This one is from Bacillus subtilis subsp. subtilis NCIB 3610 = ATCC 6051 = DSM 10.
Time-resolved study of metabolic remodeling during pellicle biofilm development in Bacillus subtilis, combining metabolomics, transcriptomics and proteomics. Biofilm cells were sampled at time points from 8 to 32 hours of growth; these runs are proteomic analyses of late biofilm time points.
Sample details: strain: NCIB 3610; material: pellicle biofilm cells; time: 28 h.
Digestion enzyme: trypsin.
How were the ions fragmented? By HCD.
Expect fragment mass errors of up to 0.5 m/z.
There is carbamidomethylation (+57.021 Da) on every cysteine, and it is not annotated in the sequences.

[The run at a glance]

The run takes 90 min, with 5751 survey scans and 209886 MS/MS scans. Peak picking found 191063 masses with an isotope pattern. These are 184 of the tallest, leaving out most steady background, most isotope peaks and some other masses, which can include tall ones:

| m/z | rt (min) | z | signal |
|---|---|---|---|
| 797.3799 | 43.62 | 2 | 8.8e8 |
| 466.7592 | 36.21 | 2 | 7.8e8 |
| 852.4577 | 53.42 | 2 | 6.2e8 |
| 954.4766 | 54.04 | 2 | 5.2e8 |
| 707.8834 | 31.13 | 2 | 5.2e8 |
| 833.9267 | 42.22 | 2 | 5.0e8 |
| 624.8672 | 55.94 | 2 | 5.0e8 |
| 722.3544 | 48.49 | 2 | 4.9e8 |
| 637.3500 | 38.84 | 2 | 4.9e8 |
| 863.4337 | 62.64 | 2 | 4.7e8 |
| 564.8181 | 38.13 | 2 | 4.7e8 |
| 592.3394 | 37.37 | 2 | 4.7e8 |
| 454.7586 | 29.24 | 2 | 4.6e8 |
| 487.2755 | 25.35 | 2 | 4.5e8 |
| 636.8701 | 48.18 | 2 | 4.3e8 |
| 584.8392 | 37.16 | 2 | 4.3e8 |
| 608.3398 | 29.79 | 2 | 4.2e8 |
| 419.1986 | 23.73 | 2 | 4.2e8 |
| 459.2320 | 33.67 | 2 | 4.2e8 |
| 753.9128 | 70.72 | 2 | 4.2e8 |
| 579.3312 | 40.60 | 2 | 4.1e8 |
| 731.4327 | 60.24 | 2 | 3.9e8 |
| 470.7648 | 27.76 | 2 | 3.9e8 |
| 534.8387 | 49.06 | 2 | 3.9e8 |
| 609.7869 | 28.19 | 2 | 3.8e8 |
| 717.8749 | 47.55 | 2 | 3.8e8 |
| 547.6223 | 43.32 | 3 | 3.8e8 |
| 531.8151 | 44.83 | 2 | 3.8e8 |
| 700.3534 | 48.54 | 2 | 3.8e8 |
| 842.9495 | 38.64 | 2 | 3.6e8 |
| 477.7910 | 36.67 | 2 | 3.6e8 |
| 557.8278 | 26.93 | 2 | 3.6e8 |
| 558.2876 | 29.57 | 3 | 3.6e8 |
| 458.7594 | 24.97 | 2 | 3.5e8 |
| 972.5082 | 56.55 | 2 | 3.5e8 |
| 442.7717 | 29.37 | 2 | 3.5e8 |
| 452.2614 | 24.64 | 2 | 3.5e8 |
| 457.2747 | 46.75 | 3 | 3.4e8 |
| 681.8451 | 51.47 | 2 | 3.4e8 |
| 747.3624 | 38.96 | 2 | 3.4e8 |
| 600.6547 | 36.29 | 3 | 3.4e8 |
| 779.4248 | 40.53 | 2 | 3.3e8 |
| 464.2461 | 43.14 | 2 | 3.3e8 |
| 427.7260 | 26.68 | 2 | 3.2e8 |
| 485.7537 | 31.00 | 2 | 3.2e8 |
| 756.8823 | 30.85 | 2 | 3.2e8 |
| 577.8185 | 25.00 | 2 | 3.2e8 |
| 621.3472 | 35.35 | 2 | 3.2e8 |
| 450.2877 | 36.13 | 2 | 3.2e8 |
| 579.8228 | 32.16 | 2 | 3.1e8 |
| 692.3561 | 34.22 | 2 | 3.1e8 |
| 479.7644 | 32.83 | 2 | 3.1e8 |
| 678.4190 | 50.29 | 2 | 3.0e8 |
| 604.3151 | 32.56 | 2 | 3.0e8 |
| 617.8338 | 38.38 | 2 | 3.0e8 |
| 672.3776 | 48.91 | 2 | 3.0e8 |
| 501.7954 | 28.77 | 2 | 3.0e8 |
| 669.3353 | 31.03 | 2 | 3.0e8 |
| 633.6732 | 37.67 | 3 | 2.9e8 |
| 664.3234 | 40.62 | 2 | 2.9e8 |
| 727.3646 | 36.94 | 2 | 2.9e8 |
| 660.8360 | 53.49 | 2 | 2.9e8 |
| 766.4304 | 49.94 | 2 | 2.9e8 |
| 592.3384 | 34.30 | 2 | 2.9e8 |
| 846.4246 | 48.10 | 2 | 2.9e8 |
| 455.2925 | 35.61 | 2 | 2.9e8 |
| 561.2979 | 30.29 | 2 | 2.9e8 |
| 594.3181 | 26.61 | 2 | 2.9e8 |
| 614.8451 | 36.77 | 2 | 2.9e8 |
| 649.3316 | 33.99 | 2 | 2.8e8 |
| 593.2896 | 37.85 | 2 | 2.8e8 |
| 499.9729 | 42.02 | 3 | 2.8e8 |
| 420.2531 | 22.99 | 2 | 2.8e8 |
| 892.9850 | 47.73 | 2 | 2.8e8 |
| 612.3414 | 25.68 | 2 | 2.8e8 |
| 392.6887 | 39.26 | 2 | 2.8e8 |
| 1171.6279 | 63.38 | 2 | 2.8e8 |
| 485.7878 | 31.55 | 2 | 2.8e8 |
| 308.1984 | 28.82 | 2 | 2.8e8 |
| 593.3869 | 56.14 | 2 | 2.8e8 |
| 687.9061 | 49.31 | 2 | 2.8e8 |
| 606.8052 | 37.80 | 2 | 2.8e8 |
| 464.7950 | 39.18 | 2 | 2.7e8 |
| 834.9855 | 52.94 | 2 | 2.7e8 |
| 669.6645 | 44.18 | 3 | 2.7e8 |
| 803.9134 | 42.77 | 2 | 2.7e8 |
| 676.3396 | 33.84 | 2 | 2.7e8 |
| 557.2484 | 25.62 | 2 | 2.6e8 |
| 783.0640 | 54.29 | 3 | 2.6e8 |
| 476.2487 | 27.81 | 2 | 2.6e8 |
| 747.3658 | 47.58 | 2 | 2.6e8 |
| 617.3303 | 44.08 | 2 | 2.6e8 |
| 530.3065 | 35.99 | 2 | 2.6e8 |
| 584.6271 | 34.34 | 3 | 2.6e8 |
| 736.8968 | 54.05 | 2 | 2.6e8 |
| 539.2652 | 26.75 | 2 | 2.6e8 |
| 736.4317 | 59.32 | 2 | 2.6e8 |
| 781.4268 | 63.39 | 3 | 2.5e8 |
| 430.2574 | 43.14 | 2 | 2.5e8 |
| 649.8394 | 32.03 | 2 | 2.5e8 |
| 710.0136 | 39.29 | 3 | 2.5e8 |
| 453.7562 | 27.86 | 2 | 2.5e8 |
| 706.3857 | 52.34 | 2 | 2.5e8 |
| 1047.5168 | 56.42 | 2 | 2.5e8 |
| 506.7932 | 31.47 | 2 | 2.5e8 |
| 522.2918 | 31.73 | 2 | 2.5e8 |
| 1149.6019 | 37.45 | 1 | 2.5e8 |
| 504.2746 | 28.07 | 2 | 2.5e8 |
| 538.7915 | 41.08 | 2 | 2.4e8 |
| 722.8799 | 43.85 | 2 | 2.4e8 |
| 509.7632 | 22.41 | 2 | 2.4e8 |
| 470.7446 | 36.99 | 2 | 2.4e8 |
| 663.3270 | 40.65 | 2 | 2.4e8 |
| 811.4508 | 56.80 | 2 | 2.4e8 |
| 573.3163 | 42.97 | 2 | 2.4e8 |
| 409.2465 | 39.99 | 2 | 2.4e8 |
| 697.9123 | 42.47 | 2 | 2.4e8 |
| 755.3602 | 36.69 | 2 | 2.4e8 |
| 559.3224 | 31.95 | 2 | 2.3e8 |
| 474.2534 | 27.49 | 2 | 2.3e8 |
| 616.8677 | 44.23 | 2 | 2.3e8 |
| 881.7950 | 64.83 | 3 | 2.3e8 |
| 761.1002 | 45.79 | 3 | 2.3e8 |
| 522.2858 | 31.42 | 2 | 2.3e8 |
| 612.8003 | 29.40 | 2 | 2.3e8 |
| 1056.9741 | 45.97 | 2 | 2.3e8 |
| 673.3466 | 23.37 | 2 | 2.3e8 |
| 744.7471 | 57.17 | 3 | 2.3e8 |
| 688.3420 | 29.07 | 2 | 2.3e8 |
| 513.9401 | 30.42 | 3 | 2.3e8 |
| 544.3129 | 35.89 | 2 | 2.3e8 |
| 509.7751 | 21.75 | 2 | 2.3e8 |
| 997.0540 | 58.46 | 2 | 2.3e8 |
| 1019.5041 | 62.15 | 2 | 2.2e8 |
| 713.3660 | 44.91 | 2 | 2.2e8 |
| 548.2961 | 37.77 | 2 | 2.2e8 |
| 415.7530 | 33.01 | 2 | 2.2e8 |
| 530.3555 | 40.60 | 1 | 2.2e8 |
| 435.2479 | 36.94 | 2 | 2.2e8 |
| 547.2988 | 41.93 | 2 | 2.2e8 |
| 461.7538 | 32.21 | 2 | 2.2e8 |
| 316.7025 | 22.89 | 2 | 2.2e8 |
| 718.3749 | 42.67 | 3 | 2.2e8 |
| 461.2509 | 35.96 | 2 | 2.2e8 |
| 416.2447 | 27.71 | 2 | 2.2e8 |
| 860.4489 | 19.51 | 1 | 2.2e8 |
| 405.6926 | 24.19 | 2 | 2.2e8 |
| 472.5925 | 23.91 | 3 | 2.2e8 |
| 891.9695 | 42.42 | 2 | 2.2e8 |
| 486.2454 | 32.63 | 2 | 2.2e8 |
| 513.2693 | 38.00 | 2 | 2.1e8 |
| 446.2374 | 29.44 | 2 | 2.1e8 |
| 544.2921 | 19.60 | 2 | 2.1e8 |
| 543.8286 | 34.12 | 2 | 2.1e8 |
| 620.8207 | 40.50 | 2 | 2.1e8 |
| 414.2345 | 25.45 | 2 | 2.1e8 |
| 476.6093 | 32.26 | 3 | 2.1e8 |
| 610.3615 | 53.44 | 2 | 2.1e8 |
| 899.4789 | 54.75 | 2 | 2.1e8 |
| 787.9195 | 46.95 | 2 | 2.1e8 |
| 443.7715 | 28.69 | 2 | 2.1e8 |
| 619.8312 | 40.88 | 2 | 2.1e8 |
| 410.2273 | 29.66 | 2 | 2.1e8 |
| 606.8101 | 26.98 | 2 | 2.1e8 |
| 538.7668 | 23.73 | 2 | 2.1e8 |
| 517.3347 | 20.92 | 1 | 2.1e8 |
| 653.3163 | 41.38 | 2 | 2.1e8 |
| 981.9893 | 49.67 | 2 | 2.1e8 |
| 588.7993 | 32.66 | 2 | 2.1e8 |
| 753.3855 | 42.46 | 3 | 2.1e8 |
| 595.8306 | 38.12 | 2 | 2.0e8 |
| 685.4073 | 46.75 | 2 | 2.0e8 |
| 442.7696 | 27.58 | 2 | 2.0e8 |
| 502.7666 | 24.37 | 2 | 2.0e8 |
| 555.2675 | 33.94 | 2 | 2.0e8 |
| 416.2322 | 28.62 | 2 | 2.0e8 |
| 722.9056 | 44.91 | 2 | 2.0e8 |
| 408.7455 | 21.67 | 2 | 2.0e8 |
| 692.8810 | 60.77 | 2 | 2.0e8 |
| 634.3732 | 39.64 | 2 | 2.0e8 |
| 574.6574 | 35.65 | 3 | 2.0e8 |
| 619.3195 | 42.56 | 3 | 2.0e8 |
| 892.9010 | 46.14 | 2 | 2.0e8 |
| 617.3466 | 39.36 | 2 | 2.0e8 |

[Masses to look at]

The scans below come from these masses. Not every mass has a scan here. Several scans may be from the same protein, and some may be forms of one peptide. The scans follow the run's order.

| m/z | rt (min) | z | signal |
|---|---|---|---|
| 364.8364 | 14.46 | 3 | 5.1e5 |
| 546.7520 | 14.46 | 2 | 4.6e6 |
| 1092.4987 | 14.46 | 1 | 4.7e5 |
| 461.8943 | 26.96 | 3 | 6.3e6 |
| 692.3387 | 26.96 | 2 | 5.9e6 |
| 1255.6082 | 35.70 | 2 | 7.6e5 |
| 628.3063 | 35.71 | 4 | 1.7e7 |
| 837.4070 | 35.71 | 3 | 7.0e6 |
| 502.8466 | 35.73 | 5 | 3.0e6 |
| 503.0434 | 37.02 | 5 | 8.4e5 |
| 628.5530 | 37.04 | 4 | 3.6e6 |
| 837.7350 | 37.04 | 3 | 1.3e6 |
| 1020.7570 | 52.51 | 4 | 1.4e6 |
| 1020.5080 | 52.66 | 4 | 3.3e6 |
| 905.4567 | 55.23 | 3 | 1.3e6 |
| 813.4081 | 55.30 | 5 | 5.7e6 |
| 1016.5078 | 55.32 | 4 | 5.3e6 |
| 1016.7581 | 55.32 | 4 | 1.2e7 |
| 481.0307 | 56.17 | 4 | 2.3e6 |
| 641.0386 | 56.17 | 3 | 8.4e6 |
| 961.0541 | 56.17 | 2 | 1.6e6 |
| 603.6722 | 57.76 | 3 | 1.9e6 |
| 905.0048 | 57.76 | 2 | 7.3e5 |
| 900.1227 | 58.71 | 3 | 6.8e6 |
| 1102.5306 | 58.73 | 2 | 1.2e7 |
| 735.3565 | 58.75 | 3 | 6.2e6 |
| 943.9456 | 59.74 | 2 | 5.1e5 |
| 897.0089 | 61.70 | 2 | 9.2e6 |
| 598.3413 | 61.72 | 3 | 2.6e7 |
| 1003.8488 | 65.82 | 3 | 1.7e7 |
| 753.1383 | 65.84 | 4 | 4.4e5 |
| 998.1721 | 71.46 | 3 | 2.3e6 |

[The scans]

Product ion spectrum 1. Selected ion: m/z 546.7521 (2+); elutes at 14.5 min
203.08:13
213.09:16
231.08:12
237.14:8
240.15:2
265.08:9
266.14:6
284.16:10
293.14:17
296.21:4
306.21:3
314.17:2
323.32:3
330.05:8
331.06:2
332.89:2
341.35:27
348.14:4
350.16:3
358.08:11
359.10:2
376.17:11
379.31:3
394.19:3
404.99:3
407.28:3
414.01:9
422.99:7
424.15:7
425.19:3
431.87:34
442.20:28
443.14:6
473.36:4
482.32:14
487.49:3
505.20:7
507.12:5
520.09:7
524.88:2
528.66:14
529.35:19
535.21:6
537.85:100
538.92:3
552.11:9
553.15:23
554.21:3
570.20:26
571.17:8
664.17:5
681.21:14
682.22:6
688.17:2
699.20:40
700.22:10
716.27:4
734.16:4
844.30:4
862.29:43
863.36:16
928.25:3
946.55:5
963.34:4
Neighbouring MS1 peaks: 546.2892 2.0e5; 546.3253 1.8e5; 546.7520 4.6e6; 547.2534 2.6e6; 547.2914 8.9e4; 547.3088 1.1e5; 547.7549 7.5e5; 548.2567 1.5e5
Call: ETYEQTGHK
Estimated probability: 99%
Protein: 2,3-diketo-5-methylthiopentyl-1-phosphate enolase (mtnW, O31666)
Fragment assignments: {"203.08": "a2", "213.09": "b2-H2O", "231.08": "b2", "284.16": "y2", "341.35": "y3 or y6-H2O++", "350.16": "y6++", "376.17": "b3-H2O", "394.19": "b3", "424.15": "y4-H2O", "431.87": "y7++", "442.20": "y4", "443.14": "y4 isotope", "482.32": "y8++", "505.20": "b4-H2O", "537.85": "precursor-H2O++", "553.15": "y5-NH3", "554.21": "y5-NH3 isotope", "570.20": "y5", "571.17": "y5 isotope", "681.21": "y6-H2O", "699.20": "y6", "700.22": "y6 isotope", "734.16": "b6-H2O", "844.30": "y7-H2O", "862.29": "y7", "863.36": "y7 isotope", "928.25": "b8-H2O", "963.34": "y8"}

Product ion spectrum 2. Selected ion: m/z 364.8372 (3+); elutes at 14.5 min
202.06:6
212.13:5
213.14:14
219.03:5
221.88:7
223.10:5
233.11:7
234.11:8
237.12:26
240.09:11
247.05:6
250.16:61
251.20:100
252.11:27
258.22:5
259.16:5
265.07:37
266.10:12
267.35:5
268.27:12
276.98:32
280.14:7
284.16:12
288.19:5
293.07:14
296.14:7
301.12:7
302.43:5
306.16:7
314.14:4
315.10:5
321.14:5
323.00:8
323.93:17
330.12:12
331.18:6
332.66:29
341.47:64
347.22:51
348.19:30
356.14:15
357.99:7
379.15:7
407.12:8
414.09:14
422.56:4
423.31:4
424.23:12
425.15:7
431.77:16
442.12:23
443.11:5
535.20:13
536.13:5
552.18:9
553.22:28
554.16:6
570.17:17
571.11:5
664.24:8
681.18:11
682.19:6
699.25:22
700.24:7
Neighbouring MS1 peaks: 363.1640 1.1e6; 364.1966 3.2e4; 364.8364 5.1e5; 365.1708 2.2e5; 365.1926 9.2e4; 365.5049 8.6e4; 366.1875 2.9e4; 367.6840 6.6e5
Same neutral mass as scan 1, at another charge and at about the same time. The peaks in common include scan 1's y2, y4, y5, y6 and y7++.
Call: ETYEQTGHK
Estimated probability: 99%
Protein: 2,3-diketo-5-methylthiopentyl-1-phosphate enolase (mtnW, O31666)
Fragment assignments: {"284.16": "y2", "431.77": "y7++", "442.12": "y4", "443.11": "y4 isotope", "570.17": "y5", "571.11": "y5 isotope", "699.25": "y6", "700.24": "y6 isotope"}

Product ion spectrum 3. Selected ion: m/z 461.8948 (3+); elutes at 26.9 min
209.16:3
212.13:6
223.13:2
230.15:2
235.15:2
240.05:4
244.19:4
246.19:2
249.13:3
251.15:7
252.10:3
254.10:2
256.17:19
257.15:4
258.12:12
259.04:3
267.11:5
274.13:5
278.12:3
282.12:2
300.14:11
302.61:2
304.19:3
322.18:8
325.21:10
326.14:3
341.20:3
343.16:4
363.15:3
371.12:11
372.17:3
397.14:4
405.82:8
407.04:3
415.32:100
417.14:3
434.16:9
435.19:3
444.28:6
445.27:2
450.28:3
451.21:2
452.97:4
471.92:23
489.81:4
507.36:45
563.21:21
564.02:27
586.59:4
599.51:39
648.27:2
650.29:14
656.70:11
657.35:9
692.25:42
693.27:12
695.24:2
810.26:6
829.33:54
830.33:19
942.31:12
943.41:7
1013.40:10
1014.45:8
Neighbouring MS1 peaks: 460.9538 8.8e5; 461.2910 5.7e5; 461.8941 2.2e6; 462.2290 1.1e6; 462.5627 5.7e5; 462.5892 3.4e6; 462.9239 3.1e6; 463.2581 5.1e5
Call: ADALAIHEECVR
Estimated probability: 99%
Protein: 2,3-diketo-5-methylthiopentyl-1-phosphate enolase (mtnW, O31666)
Fragment assignments: {"230.15": "a3", "240.05": "b3-H2O", "256.17": "y2-H2O", "258.12": "b3", "274.13": "y2", "278.12": "b6++", "282.12": "y4++", "343.16": "a4", "371.12": "b4", "372.17": "b4 isotope", "415.32": "y6++", "417.14": "y3-NH3", "434.16": "y3", "435.19": "y3 isotope", "471.92": "y7++", "507.36": "y8++", "563.21": "y4", "564.02": "y9++", "599.51": "y10++", "656.70": "y11++", "692.25": "y5", "693.27": "y5 isotope", "829.33": "y6", "830.33": "y6 isotope", "942.31": "y7", "943.41": "y7 isotope", "1013.40": "y8", "1014.45": "y8 isotope"}

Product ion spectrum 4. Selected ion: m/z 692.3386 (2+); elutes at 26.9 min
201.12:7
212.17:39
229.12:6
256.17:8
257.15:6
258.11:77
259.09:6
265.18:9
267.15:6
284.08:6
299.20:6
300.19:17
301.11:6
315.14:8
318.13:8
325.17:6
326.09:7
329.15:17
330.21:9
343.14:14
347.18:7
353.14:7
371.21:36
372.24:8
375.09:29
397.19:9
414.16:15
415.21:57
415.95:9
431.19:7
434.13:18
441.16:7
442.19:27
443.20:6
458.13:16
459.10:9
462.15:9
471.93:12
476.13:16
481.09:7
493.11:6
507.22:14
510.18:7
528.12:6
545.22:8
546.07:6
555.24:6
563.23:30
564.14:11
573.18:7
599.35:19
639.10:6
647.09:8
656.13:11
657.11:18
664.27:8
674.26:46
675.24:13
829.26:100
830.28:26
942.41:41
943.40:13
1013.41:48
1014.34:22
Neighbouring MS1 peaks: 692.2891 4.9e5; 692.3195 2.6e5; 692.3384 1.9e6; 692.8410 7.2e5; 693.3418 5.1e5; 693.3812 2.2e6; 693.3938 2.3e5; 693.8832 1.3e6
Same neutral mass as scan 3, in a different charge state and at about the same time. The peaks in common include that scan's y6, y6++, y7, y7++, y8, y8++, y10++ and y11++.
Call: ADALAIHEECVR
Estimated probability: 99%
Protein: 2,3-diketo-5-methylthiopentyl-1-phosphate enolase (mtnW, O31666)
Fragment assignments: {"256.17": "y2-H2O", "258.11": "b3", "343.14": "a4", "353.14": "b4-H2O", "371.21": "b4", "372.24": "b4 isotope", "414.16": "a5", "415.21": "y6++", "434.13": "y3", "442.19": "b5", "443.20": "b5 isotope", "471.93": "y7++", "507.22": "y8++", "545.22": "y4-H2O", "555.24": "b6", "563.23": "y4", "564.14": "y4 isotope", "599.35": "y10++", "657.11": "y11++", "674.26": "y5-H2O or b7-H2O", "829.26": "y6", "830.28": "y6 isotope", "942.41": "y7", "943.40": "y7 isotope", "1013.41": "y8", "1014.34": "y8 isotope"}

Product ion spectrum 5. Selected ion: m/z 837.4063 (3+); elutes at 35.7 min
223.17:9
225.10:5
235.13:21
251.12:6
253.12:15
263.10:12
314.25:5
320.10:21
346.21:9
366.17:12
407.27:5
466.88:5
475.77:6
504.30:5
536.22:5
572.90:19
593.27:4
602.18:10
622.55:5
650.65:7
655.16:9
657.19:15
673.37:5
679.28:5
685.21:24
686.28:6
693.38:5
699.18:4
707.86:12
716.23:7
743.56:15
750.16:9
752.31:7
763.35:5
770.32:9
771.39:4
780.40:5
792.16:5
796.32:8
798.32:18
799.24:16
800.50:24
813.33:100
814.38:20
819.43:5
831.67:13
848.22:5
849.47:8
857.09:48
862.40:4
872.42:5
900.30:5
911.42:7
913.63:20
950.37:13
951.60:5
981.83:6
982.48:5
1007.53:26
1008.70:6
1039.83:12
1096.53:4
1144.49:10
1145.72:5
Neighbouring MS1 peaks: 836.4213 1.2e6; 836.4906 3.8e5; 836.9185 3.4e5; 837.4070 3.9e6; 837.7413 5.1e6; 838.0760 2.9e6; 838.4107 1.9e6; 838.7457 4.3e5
Call: DFGIDHIINAGGGVHGHPNGAQGGGR
Estimated probability: 99%
Protein: 2,3-diketo-5-methylthiopentyl-1-phosphate enolase (mtnW, O31666)
Fragment assignments: {"235.13": "a2", "263.10": "b2", "320.10": "b3", "346.21": "y4", "407.27": "y9++", "475.77": "y10++", "572.90": "y12++", "602.18": "y7", "655.16": "y21+++", "679.28": "y15++", "685.21": "b6", "686.28": "b6 isotope", "707.86": "y16++", "716.23": "y8", "743.56": "y17++ or b15-H2O++", "750.16": "y24+++", "752.31": "b15++", "770.32": "a7", "780.40": "b7-H2O", "796.32": "y9-NH3", "798.32": "b7", "800.50": "y18++", "813.33": "y9", "814.38": "y9 isotope", "831.67": "precursor-H2O+++", "849.47": "b17++", "857.09": "y19++", "911.42": "b8", "913.63": "y20++", "950.37": "y10", "1007.53": "y11", "1008.70": "y11 isotope", "1039.83": "y22++", "1096.53": "b10", "1144.49": "y12"}

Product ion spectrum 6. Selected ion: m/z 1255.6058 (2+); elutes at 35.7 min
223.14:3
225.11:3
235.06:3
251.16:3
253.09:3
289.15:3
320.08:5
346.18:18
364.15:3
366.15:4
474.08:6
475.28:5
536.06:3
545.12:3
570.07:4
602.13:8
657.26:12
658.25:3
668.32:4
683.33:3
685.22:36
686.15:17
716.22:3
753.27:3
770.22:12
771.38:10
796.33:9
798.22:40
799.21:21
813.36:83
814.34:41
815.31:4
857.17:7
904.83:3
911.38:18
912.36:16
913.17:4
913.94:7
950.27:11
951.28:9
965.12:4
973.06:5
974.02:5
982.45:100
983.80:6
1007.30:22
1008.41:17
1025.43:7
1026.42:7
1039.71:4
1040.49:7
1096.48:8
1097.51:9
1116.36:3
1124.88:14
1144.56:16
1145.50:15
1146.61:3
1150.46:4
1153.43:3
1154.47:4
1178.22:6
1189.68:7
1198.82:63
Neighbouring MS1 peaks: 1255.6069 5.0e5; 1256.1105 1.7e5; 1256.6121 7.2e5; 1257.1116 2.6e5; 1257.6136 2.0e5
The same neutral mass as scan 5, in a different charge state and at about the same time. The peaks in common include scan 5's b8, b10, y4, y7, y8, y9, y10 and y12.
Call: DFGIDHIINAGGGVHGHPNGAQGGGR
Estimated probability: 99%
Protein: 2,3-diketo-5-methylthiopentyl-1-phosphate enolase (mtnW, O31666)
Fragment assignments: {"235.06": "a2", "289.15": "y3", "320.08": "b3", "346.18": "y4", "474.08": "y5", "545.12": "y6", "602.13": "y7", "657.26": "a6", "685.22": "b6", "686.15": "b6 isotope", "716.22": "y8", "770.22": "a7", "796.33": "y9-NH3", "798.22": "b7", "799.21": "b7 isotope", "813.36": "y9", "814.34": "y9 isotope", "911.38": "b8", "950.27": "y10", "982.45": "y21++", "1007.30": "y11 or b9-H2O", "1025.43": "b9", "1096.48": "b10", "1124.88": "y24++", "1144.56": "y12", "1145.50": "y12 isotope", "1153.43": "b11"}

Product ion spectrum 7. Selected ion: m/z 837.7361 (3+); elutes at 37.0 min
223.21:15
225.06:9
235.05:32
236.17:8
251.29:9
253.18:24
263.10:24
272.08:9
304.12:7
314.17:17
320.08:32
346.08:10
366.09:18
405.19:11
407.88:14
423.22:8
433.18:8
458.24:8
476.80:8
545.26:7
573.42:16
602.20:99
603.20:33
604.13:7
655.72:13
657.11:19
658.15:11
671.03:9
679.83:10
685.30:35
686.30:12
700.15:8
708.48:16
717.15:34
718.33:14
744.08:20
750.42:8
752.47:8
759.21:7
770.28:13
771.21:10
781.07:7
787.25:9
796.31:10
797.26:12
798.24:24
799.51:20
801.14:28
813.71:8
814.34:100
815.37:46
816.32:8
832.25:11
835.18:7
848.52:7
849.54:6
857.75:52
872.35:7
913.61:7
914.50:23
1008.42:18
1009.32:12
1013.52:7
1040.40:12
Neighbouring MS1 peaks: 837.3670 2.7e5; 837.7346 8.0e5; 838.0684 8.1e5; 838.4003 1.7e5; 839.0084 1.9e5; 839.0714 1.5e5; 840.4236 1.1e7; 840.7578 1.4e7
Compared with scan 5, the neutral mass is about 0.99 Da heavier. The peaks in common include scan 5's b2, b3, b6, b7, b15++, y4 and y7.
Call: DFGIDHIINAGGGVHGHPN(+0.98)GAQGGGR
Estimated probability: 95%
Protein: 2,3-diketo-5-methylthiopentyl-1-phosphate enolase (mtnW, O31666)
Fragment assignments: {"235.05": "a2", "263.10": "b2", "272.08": "y3-NH3", "320.08": "b3", "346.08": "y4", "405.19": "a4", "407.88": "y9++", "433.18": "b4", "545.26": "y6", "573.42": "y12++", "602.20": "y7", "603.20": "y7 isotope", "679.83": "y15++", "685.30": "b6", "686.30": "b6 isotope", "708.48": "y16++", "717.15": "y8", "718.33": "y8 isotope", "752.47": "b15++", "781.07": "b16++", "796.31": "y9-H2O", "797.26": "y9-NH3", "798.24": "b7", "799.51": "y25+++", "801.14": "y18++", "814.34": "y9", "815.37": "y9 isotope", "848.52": "y19-H2O++", "857.75": "y19++", "1008.42": "y11", "1009.32": "y11 isotope"}

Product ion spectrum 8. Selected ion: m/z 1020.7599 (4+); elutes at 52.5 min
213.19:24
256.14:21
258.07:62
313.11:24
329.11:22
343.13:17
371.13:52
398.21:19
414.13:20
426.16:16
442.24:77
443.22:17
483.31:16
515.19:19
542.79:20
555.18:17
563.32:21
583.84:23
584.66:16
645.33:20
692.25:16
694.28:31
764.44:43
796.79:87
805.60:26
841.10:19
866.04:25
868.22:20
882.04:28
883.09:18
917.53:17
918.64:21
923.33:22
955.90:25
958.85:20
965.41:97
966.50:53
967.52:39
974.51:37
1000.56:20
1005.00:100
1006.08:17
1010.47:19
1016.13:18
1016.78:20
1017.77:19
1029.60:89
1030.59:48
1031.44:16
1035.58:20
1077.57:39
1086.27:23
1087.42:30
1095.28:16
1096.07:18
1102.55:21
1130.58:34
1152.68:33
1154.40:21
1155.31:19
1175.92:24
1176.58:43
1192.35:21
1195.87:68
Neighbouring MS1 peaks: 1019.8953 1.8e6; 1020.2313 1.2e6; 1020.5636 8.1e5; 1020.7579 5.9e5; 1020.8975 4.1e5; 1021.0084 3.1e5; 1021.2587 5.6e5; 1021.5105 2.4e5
Call: ADALAIHEECVREDAFNQTFAVPSAGIHPGMVPLLM(+15.99)R via the M+1 peak
Estimated probability: 75%
Not ruled out: ADALAIHEECVREDAFNQTFAVPSAGIHPGM(+15.99)VPLLMR via the M+1 peak, 10%; none of these, 15%
Protein: 2,3-diketo-5-methylthiopentyl-1-phosphate enolase (mtnW, O31666)
Fragment assignments for the first candidate: {"258.07": "b3", "371.13": "b4", "442.24": "b5", "443.22": "b5 isotope", "555.18": "b6", "583.84": "y10++", "645.33": "y5", "692.25": "b7", "805.60": "b14++", "841.10": "b15++", "1016.13": "precursor-H2O++++", "1029.60": "y9", "1030.59": "y9 isotope", "1035.58": "b18++", "1086.27": "b19++"}

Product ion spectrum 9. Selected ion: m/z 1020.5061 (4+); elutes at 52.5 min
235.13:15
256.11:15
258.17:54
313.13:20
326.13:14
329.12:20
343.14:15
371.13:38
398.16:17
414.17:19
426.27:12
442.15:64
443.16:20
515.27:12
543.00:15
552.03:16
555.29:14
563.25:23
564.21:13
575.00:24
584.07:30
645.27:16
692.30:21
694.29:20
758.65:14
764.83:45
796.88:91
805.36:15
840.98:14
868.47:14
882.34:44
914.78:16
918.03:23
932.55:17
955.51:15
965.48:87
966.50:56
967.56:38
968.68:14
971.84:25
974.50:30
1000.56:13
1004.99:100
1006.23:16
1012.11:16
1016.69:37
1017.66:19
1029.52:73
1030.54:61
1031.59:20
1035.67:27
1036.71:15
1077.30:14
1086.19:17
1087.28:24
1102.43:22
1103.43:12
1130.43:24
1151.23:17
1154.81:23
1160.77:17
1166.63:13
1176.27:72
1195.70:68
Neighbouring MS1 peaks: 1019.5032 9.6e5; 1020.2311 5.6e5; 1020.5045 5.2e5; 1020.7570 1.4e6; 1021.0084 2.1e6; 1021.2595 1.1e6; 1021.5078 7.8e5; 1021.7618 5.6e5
Relative to scan 4, the neutral mass is about 2695.33 Da heavier. The peaks in common include that scan's b3, b4, b5 and b6.
Call: ADALAIHEECVREDAFNQTFAVPSAGIHPGMVPLLM(+15.99)R
Estimated probability: 90%
Not ruled out: ADALAIHEECVREDAFNQTFAVPSAGIHPGM(+15.99)VPLLMR, 10%
Protein: 2,3-diketo-5-methylthiopentyl-1-phosphate enolase (mtnW, O31666)
Fragment assignments for the first candidate: {"258.17": "b3", "371.13": "b4", "414.17": "a5", "442.15": "b5", "443.16": "b5 isotope", "515.27": "y9++", "555.29": "b6", "584.07": "y10++", "645.27": "y5", "692.30": "b7", "805.36": "b14++", "840.98": "b15++", "932.55": "y8", "955.51": "y18++", "1029.52": "y9", "1030.54": "y9 isotope", "1035.67": "b18++", "1086.19": "b19++", "1166.63": "y10"}

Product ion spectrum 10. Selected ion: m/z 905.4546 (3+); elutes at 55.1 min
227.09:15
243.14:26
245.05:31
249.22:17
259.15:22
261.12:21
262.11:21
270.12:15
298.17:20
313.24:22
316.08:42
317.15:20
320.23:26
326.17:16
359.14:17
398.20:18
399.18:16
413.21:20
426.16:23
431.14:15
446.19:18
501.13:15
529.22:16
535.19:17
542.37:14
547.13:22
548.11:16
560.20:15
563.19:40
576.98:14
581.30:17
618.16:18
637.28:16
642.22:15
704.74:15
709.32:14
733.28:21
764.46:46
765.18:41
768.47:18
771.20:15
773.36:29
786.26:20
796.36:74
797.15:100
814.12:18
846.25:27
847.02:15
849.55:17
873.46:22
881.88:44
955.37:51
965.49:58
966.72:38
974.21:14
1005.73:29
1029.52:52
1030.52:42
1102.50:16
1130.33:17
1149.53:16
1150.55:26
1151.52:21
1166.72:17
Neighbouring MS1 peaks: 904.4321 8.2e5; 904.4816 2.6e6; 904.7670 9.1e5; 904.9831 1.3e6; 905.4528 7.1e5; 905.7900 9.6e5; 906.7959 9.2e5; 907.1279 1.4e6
Relative to scan 9, the neutral mass is about 1364.65 Da lighter. Recurring here: scan 9's y9, y10 and y18++.
Call: EDAFNQTFAVPSAGIHPGMVPLLM(+15.99)R
Estimated probability: 50%
Not ruled out: EDAFNQTFAVPSAGIHPGM(+15.99)VPLLMR, 50%
Protein: 2,3-diketo-5-methylthiopentyl-1-phosphate enolase (mtnW, O31666)
Fragment assignments for the first candidate: {"227.09": "b2-H2O", "245.05": "b2", "298.17": "b3-H2O", "316.08": "b3", "560.20": "b5-NH3", "637.28": "y18+++", "704.74": "y13++", "709.32": "b14-H2O++", "796.36": "y15++", "846.25": "y16++", "881.88": "y17++", "955.37": "y18++", "1005.73": "y19++", "1029.52": "y9", "1030.52": "y9 isotope", "1149.53": "y10-NH3", "1166.72": "y10"}

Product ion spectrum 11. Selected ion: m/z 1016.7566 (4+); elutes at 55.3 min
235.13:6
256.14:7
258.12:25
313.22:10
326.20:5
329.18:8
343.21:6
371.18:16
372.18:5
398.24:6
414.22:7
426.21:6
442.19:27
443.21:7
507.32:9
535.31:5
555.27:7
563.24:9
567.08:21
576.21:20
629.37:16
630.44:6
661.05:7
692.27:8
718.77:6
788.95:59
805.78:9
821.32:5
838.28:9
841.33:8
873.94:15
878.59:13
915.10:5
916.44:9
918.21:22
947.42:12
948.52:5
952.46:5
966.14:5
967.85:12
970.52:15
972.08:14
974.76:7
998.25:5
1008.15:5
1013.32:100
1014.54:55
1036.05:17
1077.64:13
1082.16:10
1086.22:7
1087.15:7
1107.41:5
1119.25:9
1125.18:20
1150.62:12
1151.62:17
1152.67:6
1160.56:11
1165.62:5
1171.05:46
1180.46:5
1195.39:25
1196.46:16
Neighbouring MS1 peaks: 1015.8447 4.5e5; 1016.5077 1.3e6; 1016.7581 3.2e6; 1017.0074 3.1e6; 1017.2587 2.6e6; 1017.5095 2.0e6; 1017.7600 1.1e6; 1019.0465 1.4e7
Call: no reliable match

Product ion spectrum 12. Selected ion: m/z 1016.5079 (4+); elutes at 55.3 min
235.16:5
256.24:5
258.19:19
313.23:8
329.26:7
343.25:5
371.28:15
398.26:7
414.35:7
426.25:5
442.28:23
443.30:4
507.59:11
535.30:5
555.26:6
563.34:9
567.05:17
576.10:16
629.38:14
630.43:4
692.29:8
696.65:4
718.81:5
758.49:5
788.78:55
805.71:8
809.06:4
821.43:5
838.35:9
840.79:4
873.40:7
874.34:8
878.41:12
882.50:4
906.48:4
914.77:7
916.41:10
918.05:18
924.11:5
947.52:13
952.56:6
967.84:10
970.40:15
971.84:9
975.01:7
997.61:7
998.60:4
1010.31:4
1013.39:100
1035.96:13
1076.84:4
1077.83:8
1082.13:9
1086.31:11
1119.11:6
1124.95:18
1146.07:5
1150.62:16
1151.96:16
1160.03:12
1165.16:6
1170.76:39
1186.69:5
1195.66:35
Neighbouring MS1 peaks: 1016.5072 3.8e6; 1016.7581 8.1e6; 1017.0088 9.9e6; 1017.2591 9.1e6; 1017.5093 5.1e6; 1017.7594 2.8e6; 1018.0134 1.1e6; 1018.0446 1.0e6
Against scan 9, this peptide measures about 15.99 Da lighter. Shared peaks include scan 9's b3, b4, b5, b6, b7, b14++, b18++ and b19++. Moved by the same mass, divided by the ion's charge: scan 9's y5 to 629.38, y8 to 916.41, y9 to 1013.39, y9++ to 507.59, y10 to 1150.62.
Call: ADALAIHEECVREDAFNQTFAVPSAGIHPGMVPLLMR
Estimated probability: 99%
Protein: 2,3-diketo-5-methylthiopentyl-1-phosphate enolase (mtnW, O31666)
Fragment assignments: {"258.19": "b3", "371.28": "b4", "442.28": "b5", "443.30": "b5 isotope", "507.59": "y9++", "555.26": "b6", "576.10": "y10++", "629.38": "y5", "630.43": "y5 isotope", "692.29": "b7", "788.78": "y15++", "805.71": "b14++", "821.43": "b8", "838.35": "y16++", "916.41": "y8", "971.84": "b17++ or b27+++", "997.61": "y19++", "1013.39": "y9", "1035.96": "b18++", "1086.31": "b19++", "1124.95": "y30+++", "1150.62": "y10", "1160.03": "b20++"}

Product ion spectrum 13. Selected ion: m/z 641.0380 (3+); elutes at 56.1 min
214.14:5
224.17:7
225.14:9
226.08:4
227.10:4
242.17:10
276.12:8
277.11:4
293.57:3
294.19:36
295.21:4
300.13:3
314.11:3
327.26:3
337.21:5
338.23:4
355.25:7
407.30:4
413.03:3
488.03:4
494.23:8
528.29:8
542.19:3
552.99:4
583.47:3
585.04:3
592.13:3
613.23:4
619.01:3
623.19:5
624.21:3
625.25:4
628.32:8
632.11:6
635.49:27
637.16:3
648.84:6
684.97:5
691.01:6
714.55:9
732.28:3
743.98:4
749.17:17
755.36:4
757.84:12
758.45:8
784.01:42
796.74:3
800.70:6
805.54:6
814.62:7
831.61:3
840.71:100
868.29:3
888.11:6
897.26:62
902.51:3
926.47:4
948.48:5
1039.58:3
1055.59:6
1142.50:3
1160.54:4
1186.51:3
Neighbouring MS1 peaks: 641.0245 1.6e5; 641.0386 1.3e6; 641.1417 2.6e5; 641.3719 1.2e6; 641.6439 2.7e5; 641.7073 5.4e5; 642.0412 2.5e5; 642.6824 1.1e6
Call: KLLGEFERPLLMSIFK
Estimated probability: 99%
Protein: 2,3-diketo-5-methylthiopentyl-1-phosphate enolase (mtnW, O31666)
Fragment assignments: {"214.14": "a2", "224.17": "b2-H2O", "225.14": "b2-NH3", "242.17": "b2", "276.12": "y2-H2O", "294.19": "y2", "327.26": "a3", "337.21": "b3-H2O", "355.25": "b3", "407.30": "y3", "494.23": "y4", "552.99": "y9++", "625.25": "y5", "648.84": "b11++", "691.01": "y11++", "714.55": "b12++", "749.17": "b13-H2O++", "755.36": "y12++", "757.84": "b13++", "784.01": "y13++", "814.62": "b14++", "840.71": "y14++", "897.26": "y15++", "948.48": "y8"}

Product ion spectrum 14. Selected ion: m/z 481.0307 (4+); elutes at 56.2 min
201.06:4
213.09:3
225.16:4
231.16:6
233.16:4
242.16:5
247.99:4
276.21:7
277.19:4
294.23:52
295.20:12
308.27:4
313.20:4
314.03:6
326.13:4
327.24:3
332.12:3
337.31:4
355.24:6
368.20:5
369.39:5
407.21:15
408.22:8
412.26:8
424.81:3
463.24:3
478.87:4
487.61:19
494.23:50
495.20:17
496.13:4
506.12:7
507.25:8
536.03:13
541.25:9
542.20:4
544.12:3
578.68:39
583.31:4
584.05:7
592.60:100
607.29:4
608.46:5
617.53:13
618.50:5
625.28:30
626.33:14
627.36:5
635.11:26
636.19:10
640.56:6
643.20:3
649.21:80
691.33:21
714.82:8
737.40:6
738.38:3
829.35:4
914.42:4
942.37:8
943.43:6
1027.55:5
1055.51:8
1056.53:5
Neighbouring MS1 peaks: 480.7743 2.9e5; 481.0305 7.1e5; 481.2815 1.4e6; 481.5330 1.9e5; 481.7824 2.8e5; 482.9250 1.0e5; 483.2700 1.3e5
The same neutral mass as scan 13, in a different charge state and at about the same time. Recurring here: scan 13's b2, b3, b11++, y2, y3, y4, y5 and y11++.
Call: KLLGEFERPLLMSIFK
Estimated probability: 99%
Protein: 2,3-diketo-5-methylthiopentyl-1-phosphate enolase (mtnW, O31666)
Fragment assignments: {"242.16": "b2", "294.23": "y2", "337.31": "b3-H2O", "355.24": "b3", "407.21": "y3", "412.26": "b4", "487.61": "b8++", "494.23": "y4", "495.20": "y4 isotope", "536.03": "b9++", "541.25": "b5", "542.20": "b5 isotope", "592.60": "b10++ or b15+++", "607.29": "y5-H2O", "617.53": "y10++", "625.28": "y5", "626.33": "y5 isotope", "649.21": "b11++", "691.33": "y11++"}

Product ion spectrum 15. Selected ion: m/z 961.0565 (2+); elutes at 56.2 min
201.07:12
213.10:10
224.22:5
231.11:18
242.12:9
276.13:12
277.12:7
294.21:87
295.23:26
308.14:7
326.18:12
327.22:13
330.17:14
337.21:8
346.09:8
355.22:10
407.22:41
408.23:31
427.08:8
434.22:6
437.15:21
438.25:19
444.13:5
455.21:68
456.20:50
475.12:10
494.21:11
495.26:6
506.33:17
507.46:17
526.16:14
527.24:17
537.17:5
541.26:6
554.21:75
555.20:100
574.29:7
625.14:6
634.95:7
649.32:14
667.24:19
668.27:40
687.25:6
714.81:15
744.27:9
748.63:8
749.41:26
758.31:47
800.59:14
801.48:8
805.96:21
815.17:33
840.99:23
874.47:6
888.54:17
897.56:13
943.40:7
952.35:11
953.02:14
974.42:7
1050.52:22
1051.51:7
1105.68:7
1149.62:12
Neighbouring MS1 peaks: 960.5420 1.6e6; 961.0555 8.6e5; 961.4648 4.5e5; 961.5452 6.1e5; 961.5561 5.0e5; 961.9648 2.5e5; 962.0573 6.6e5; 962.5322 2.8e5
The same neutral mass as scan 14, at another charge and at about the same time. The peaks in common include scan 14's b2, b3, b5, y2, y3, y4 and y5.
Call: KLLGEFERPLLMSIFK
Estimated probability: 99%
Protein: 2,3-diketo-5-methylthiopentyl-1-phosphate enolase (mtnW, O31666)
Fragment assignments: {"224.22": "b2-H2O", "242.12": "b2", "276.13": "y2-H2O", "294.21": "y2", "327.22": "a3", "337.21": "b3-H2O", "355.22": "b3", "407.22": "y3", "475.12": "y8++", "494.21": "y4", "541.26": "b5", "625.14": "y5", "758.31": "b13++", "800.59": "b7-NH3", "801.48": "b7-NH3 isotope", "952.35": "precursor-H2O++"}

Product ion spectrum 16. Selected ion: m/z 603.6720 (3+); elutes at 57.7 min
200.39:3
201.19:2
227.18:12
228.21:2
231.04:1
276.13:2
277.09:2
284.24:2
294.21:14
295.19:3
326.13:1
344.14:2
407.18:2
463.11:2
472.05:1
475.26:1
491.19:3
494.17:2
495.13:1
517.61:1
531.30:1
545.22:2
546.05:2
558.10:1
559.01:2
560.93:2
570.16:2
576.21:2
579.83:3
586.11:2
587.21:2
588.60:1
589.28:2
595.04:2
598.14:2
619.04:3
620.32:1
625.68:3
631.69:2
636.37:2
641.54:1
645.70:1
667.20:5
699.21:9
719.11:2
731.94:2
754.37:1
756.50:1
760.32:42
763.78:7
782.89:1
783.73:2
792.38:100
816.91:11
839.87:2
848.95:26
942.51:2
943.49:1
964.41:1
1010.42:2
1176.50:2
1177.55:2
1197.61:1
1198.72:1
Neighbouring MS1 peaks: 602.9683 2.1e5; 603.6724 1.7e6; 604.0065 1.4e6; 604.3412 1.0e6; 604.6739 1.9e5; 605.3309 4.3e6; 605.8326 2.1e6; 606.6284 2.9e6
Call: LLGEFERPLLM(+15.99)SIFK
Estimated probability: 99%
Protein: 2,3-diketo-5-methylthiopentyl-1-phosphate enolase (mtnW, O31666)
Fragment assignments: {"227.18": "b2", "276.13": "y2-H2O", "284.24": "b3", "294.21": "y2", "625.68": "y10++", "699.21": "y11++", "763.78": "y12++", "792.38": "y13++", "848.95": "y14++"}

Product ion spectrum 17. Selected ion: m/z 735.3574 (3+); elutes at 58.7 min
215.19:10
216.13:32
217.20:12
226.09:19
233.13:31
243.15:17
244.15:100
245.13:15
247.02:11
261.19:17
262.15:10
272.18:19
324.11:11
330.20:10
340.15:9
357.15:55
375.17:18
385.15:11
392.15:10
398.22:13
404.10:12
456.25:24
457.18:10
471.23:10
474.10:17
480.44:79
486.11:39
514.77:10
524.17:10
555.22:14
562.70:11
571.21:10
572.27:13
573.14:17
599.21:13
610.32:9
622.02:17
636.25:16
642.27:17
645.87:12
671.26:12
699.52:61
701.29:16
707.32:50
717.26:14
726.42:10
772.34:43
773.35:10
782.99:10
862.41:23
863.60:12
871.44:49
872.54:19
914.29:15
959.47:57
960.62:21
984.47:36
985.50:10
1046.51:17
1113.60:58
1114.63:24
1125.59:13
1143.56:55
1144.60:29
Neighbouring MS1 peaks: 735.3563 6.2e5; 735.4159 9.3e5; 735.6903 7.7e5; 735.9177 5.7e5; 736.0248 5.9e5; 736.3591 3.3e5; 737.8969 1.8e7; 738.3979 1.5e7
Call: YCGADFSLFPSPYGSVALPR
Estimated probability: 99%
Protein: 2,3-diketo-5-methylthiopentyl-1-phosphate enolase (mtnW, O31666)
Fragment assignments: {"272.18": "y2", "324.11": "b2", "385.15": "y3", "456.25": "y4", "457.18": "y4 isotope", "480.44": "y9++", "555.22": "y5", "572.27": "y11++", "642.27": "y6", "645.87": "y12++", "699.52": "y7", "862.41": "y8", "863.60": "y8 isotope", "914.29": "b8", "959.47": "y9", "960.62": "y9 isotope", "1046.51": "y10", "1125.59": "y11-H2O", "1143.56": "y11", "1144.60": "y11 isotope"}

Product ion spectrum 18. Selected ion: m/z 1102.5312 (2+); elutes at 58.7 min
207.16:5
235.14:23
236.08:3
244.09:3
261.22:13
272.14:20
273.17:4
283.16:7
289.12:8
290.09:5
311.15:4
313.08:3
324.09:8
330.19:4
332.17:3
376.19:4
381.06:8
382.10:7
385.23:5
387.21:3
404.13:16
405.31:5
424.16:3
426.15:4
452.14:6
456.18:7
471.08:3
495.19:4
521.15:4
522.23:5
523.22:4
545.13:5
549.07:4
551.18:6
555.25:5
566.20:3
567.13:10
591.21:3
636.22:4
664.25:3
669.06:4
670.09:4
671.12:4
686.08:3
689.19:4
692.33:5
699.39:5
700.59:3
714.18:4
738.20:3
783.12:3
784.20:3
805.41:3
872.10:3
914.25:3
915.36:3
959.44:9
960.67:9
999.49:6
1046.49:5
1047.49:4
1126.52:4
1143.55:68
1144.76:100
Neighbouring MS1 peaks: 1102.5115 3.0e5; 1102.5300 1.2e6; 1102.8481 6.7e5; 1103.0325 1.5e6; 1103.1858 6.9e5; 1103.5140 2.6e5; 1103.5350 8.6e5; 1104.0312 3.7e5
Same neutral mass as scan 17, in a different charge state and at about the same time. Shared peaks include scan 17's y2, y3, y4, y5, y7, y9, y10 and y11.
Call: YCGADFSLFPSPYGSVALPR
Estimated probability: 99%
Protein: 2,3-diketo-5-methylthiopentyl-1-phosphate enolase (mtnW, O31666)
Fragment assignments: {"272.14": "y2", "324.09": "b2", "381.06": "b3", "385.23": "y3", "424.16": "a4", "452.14": "b4", "456.18": "y4", "549.07": "b5-H2O", "555.25": "y5", "567.13": "b5", "699.39": "y7", "714.18": "b6", "783.12": "b7-H2O", "914.25": "b8", "959.44": "y9", "1046.49": "y10", "1126.52": "y11-NH3", "1143.55": "y11"}

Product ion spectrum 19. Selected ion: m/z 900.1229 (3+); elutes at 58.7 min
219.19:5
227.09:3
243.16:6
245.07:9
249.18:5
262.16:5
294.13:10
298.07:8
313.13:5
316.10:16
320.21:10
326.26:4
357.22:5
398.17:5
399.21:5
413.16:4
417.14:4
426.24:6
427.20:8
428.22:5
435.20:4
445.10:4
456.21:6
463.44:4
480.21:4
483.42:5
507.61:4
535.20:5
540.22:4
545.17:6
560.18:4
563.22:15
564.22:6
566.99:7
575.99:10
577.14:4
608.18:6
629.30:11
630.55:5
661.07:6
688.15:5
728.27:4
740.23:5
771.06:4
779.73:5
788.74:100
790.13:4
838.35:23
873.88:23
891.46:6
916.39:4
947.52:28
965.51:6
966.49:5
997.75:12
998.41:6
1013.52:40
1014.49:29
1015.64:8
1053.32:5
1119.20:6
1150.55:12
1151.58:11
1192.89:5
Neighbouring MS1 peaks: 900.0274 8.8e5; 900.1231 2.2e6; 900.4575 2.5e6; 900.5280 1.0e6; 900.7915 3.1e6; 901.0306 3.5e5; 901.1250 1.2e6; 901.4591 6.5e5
Compared with scan 12, this peptide measures about 1364.66 Da lighter. Recurring here: that scan's y5, y8, y9, y10, y10++, y15++, y16++ and y19++.
Call: EDAFNQTFAVPSAGIHPGMVPLLMR
Estimated probability: 99%
Protein: 2,3-diketo-5-methylthiopentyl-1-phosphate enolase (mtnW, O31666)
Fragment assignments: {"227.09": "b2-H2O", "245.07": "b2", "298.07": "b3-H2O", "316.10": "b3", "445.10": "b4-H2O", "560.18": "b5-NH3", "575.99": "y10++", "629.30": "y5", "661.07": "y12++", "788.74": "y15++", "838.35": "y16++", "873.88": "y17++", "916.39": "y8", "997.75": "y19++", "1013.52": "y9", "1014.49": "y9 isotope", "1150.55": "y10", "1151.58": "y10 isotope"}

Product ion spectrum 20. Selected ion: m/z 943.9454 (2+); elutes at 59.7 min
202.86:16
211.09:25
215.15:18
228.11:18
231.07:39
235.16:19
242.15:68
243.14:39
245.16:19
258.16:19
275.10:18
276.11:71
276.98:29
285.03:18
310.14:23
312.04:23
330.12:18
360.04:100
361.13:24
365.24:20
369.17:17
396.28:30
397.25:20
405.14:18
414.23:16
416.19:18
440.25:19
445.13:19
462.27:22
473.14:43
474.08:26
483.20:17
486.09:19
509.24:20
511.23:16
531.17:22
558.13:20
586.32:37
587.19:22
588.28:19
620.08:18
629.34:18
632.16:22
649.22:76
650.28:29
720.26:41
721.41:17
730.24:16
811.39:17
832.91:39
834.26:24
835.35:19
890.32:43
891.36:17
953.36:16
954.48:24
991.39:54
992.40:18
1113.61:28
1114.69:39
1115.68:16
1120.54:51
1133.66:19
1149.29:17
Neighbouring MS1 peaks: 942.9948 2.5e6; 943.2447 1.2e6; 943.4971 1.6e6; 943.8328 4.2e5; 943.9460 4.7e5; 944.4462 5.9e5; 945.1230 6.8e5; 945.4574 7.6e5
Call: DDEIFFETGLAPFETR
Estimated probability: 99%
Protein: 2,3-diketo-5-methylthiopentyl-1-phosphate enolase (mtnW, O31666)
Fragment assignments: {"231.07": "b2", "276.11": "y2", "360.04": "b3", "361.13": "b3 isotope", "405.14": "y3", "445.13": "a4", "473.14": "b4", "620.08": "b5", "649.22": "y5", "650.28": "y5 isotope", "720.26": "y6", "721.41": "y6 isotope", "890.32": "y8", "891.36": "y8 isotope", "991.39": "y9", "992.40": "y9 isotope", "1120.54": "y10"}

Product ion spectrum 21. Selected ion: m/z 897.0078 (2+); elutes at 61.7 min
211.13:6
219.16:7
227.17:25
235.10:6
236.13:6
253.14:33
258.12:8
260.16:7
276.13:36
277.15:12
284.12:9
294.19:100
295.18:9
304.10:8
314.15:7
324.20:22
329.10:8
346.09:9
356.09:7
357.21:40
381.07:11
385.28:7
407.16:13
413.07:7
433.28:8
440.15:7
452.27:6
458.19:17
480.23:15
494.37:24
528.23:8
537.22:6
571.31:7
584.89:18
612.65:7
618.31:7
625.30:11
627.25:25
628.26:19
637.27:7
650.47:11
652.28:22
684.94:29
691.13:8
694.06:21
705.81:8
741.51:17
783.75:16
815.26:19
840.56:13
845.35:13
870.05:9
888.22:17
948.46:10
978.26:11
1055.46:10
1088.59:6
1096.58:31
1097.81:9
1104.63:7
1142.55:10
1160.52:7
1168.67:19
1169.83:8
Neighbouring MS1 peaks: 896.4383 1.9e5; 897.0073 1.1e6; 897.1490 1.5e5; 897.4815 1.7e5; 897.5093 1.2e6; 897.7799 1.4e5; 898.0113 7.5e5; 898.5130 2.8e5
Against scan 16, this peptide measures about 15.99 Da lighter. The peaks in common include that scan's b2, b3 and y2. Shifted by that mass, divided by the ion's charge: that scan's y11++ to 691.13, y14++ to 840.56.
Call: LLGEFERPLLMSIFK
Estimated probability: 99%
Protein: 2,3-diketo-5-methylthiopentyl-1-phosphate enolase (mtnW, O31666)
Fragment assignments: {"227.17": "b2", "276.13": "y2-H2O", "284.12": "b3", "294.19": "y2", "385.28": "a4", "407.16": "y3", "494.37": "y4", "584.89": "b10++", "625.30": "y5", "650.47": "b11++", "691.13": "y11++", "694.06": "b12++", "840.56": "y14++", "845.35": "b7", "888.22": "precursor-H2O++", "948.46": "y8", "1055.46": "b9", "1104.63": "y9", "1168.67": "b10", "1169.83": "b10 isotope"}

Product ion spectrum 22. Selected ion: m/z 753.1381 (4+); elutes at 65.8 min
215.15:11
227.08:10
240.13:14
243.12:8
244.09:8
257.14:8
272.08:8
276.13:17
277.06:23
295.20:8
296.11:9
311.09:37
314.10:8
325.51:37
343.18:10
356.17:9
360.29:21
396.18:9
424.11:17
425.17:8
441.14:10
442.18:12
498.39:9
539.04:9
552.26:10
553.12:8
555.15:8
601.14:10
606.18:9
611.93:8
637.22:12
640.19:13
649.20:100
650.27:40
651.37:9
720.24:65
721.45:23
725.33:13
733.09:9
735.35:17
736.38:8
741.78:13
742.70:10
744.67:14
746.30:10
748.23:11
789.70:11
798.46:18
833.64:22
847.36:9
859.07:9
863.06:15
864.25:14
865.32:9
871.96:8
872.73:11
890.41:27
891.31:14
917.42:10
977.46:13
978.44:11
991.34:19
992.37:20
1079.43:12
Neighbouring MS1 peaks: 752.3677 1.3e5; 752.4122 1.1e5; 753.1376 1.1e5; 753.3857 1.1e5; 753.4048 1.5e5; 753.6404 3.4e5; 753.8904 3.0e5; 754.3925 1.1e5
Against scan 20, this peptide measures about 1122.65 Da heavier. The peaks in common include scan 20's y2, y5, y6, y8 and y9.
Call: QQALGGVDLIKDDEIFFETGLAPFETR
Estimated probability: 99%
Protein: 2,3-diketo-5-methylthiopentyl-1-phosphate enolase (mtnW, O31666)
Fragment assignments: {"257.14": "b2", "276.13": "y2", "311.09": "b3-NH3", "424.11": "b4-NH3", "441.14": "b4", "552.26": "y4", "555.15": "b6", "637.22": "b7-NH3", "649.20": "y5", "650.27": "y5 isotope", "720.24": "y6", "741.78": "b14++", "798.46": "b15++", "863.06": "b16-H2O++", "871.96": "b16++", "890.41": "y8", "891.31": "y8 isotope", "977.46": "b10-H2O", "991.34": "y9"}

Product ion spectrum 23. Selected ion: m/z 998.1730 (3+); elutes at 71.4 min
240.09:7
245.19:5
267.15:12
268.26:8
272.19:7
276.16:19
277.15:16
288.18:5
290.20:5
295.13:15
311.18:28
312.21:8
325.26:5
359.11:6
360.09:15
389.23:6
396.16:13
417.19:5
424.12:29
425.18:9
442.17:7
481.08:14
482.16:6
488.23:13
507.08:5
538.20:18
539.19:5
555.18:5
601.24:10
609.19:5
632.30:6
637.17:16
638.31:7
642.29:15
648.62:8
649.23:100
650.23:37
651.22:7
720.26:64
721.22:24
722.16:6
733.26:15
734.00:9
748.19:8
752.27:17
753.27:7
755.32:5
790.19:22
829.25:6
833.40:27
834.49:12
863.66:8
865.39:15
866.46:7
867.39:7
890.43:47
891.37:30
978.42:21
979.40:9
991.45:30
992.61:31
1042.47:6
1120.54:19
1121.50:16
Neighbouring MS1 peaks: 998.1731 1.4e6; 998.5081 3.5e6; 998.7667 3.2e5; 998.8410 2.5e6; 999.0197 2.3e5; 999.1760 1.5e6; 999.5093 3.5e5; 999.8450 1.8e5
Against scan 22, this peptide measures about 17.03 Da lighter. Recurring here: scan 22's y2, y5, y6, y8 and y9. Moved by the same mass, divided by the ion's charge: scan 22's b2 to 240.09, b4 to 424.12, b6 to 538.20, b14++ to 733.26, b15++ to 790.19.
Call: (-17.03)-QQALGGVDLIKDDEIFFETGLAPFETR
Estimated probability: 99%
Protein: 2,3-diketo-5-methylthiopentyl-1-phosphate enolase (mtnW, O31666)
Fragment assignments: {"240.09": "b2", "276.16": "y2", "311.18": "b3", "325.26": "y5++", "396.16": "a4", "417.19": "y7++", "424.12": "b4", "425.18": "b4 isotope", "481.08": "b5", "538.20": "b6", "539.19": "b6 isotope", "632.30": "y5-NH3", "637.17": "b7", "638.31": "b7 isotope", "649.23": "y5", "650.23": "y5 isotope", "720.26": "y6", "721.22": "y6 isotope", "733.26": "b14++", "752.27": "b8", "753.27": "b8 isotope", "755.32": "y13-H2O++", "790.19": "b15++", "833.40": "y7", "834.49": "y7 isotope", "863.66": "b16++", "865.39": "b9", "866.46": "b9 isotope", "890.43": "y8", "891.37": "y8 isotope", "978.42": "b10", "979.40": "b10 isotope", "991.45": "y9", "1120.54": "y10", "1121.50": "y10 isotope"}

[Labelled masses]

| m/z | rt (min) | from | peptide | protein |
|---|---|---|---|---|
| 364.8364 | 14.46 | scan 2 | ETYEQTGHK | mtnW |
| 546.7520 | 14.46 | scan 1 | ETYEQTGHK | mtnW |
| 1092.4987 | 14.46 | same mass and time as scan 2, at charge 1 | ETYEQTGHK | mtnW |
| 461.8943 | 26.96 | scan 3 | ADALAIHEECVR | mtnW |
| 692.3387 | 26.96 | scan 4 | ADALAIHEECVR | mtnW |
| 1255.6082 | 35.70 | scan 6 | DFGIDHIINAGGGVHGHPNGAQGGGR | mtnW |
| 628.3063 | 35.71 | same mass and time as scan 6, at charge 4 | DFGIDHIINAGGGVHGHPNGAQGGGR | mtnW |
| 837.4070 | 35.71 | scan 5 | DFGIDHIINAGGGVHGHPNGAQGGGR | mtnW |
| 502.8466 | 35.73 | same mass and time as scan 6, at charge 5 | DFGIDHIINAGGGVHGHPNGAQGGGR | mtnW |
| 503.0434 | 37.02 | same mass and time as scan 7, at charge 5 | DFGIDHIINAGGGVHGHPN(+0.98)GAQGGGR | mtnW |
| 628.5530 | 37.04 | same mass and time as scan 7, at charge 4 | DFGIDHIINAGGGVHGHPN(+0.98)GAQGGGR | mtnW |
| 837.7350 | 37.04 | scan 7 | DFGIDHIINAGGGVHGHPN(+0.98)GAQGGGR | mtnW |
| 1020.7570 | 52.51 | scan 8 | ADALAIHEECVREDAFNQTFAVPSAGIHPGMVPLLM(+15.99)R via the M+1 peak (site uncertain) | mtnW |
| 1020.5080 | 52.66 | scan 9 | ADALAIHEECVREDAFNQTFAVPSAGIHPGMVPLLM(+15.99)R (site uncertain) | mtnW |
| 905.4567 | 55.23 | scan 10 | EDAFNQTFAVPSAGIHPGMVPLLM(+15.99)R (site uncertain) | mtnW |
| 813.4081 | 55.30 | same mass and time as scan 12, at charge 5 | ADALAIHEECVREDAFNQTFAVPSAGIHPGMVPLLMR | mtnW |
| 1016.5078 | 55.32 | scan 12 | ADALAIHEECVREDAFNQTFAVPSAGIHPGMVPLLMR | mtnW |
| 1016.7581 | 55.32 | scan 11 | unknown | - |
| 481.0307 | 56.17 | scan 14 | KLLGEFERPLLMSIFK | mtnW |
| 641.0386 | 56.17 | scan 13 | KLLGEFERPLLMSIFK | mtnW |
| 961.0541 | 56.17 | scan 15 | KLLGEFERPLLMSIFK | mtnW |
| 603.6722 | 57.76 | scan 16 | LLGEFERPLLM(+15.99)SIFK | mtnW |
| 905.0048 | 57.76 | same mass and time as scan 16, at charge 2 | LLGEFERPLLM(+15.99)SIFK | mtnW |
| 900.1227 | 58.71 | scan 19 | EDAFNQTFAVPSAGIHPGMVPLLMR | mtnW |
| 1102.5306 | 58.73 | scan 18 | YCGADFSLFPSPYGSVALPR | mtnW |
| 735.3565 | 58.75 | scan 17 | YCGADFSLFPSPYGSVALPR | mtnW |
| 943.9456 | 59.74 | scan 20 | DDEIFFETGLAPFETR | mtnW |
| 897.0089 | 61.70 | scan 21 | LLGEFERPLLMSIFK | mtnW |
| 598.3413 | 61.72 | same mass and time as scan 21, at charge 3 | LLGEFERPLLMSIFK | mtnW |
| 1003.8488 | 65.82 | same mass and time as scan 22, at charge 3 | QQALGGVDLIKDDEIFFETGLAPFETR | mtnW |
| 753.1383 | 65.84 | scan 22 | QQALGGVDLIKDDEIFFETGLAPFETR | mtnW |
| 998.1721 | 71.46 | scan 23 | (-17.03)-QQALGGVDLIKDDEIFFETGLAPFETR | mtnW |

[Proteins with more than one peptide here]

- Scans 1, 2, 3, 4, 5, 6, 7, 8, 9, 10, 12, 13, 14, 15, 16, 17, 18, 19, 20, 21, 22 and 23: 10 peptides of 2,3-diketo-5-methylthiopentyl-1-phosphate enolase (mtnW, O31666). These scans cover residues 126-141, 157-183, 193-201 and 285-367 of its 405 residues.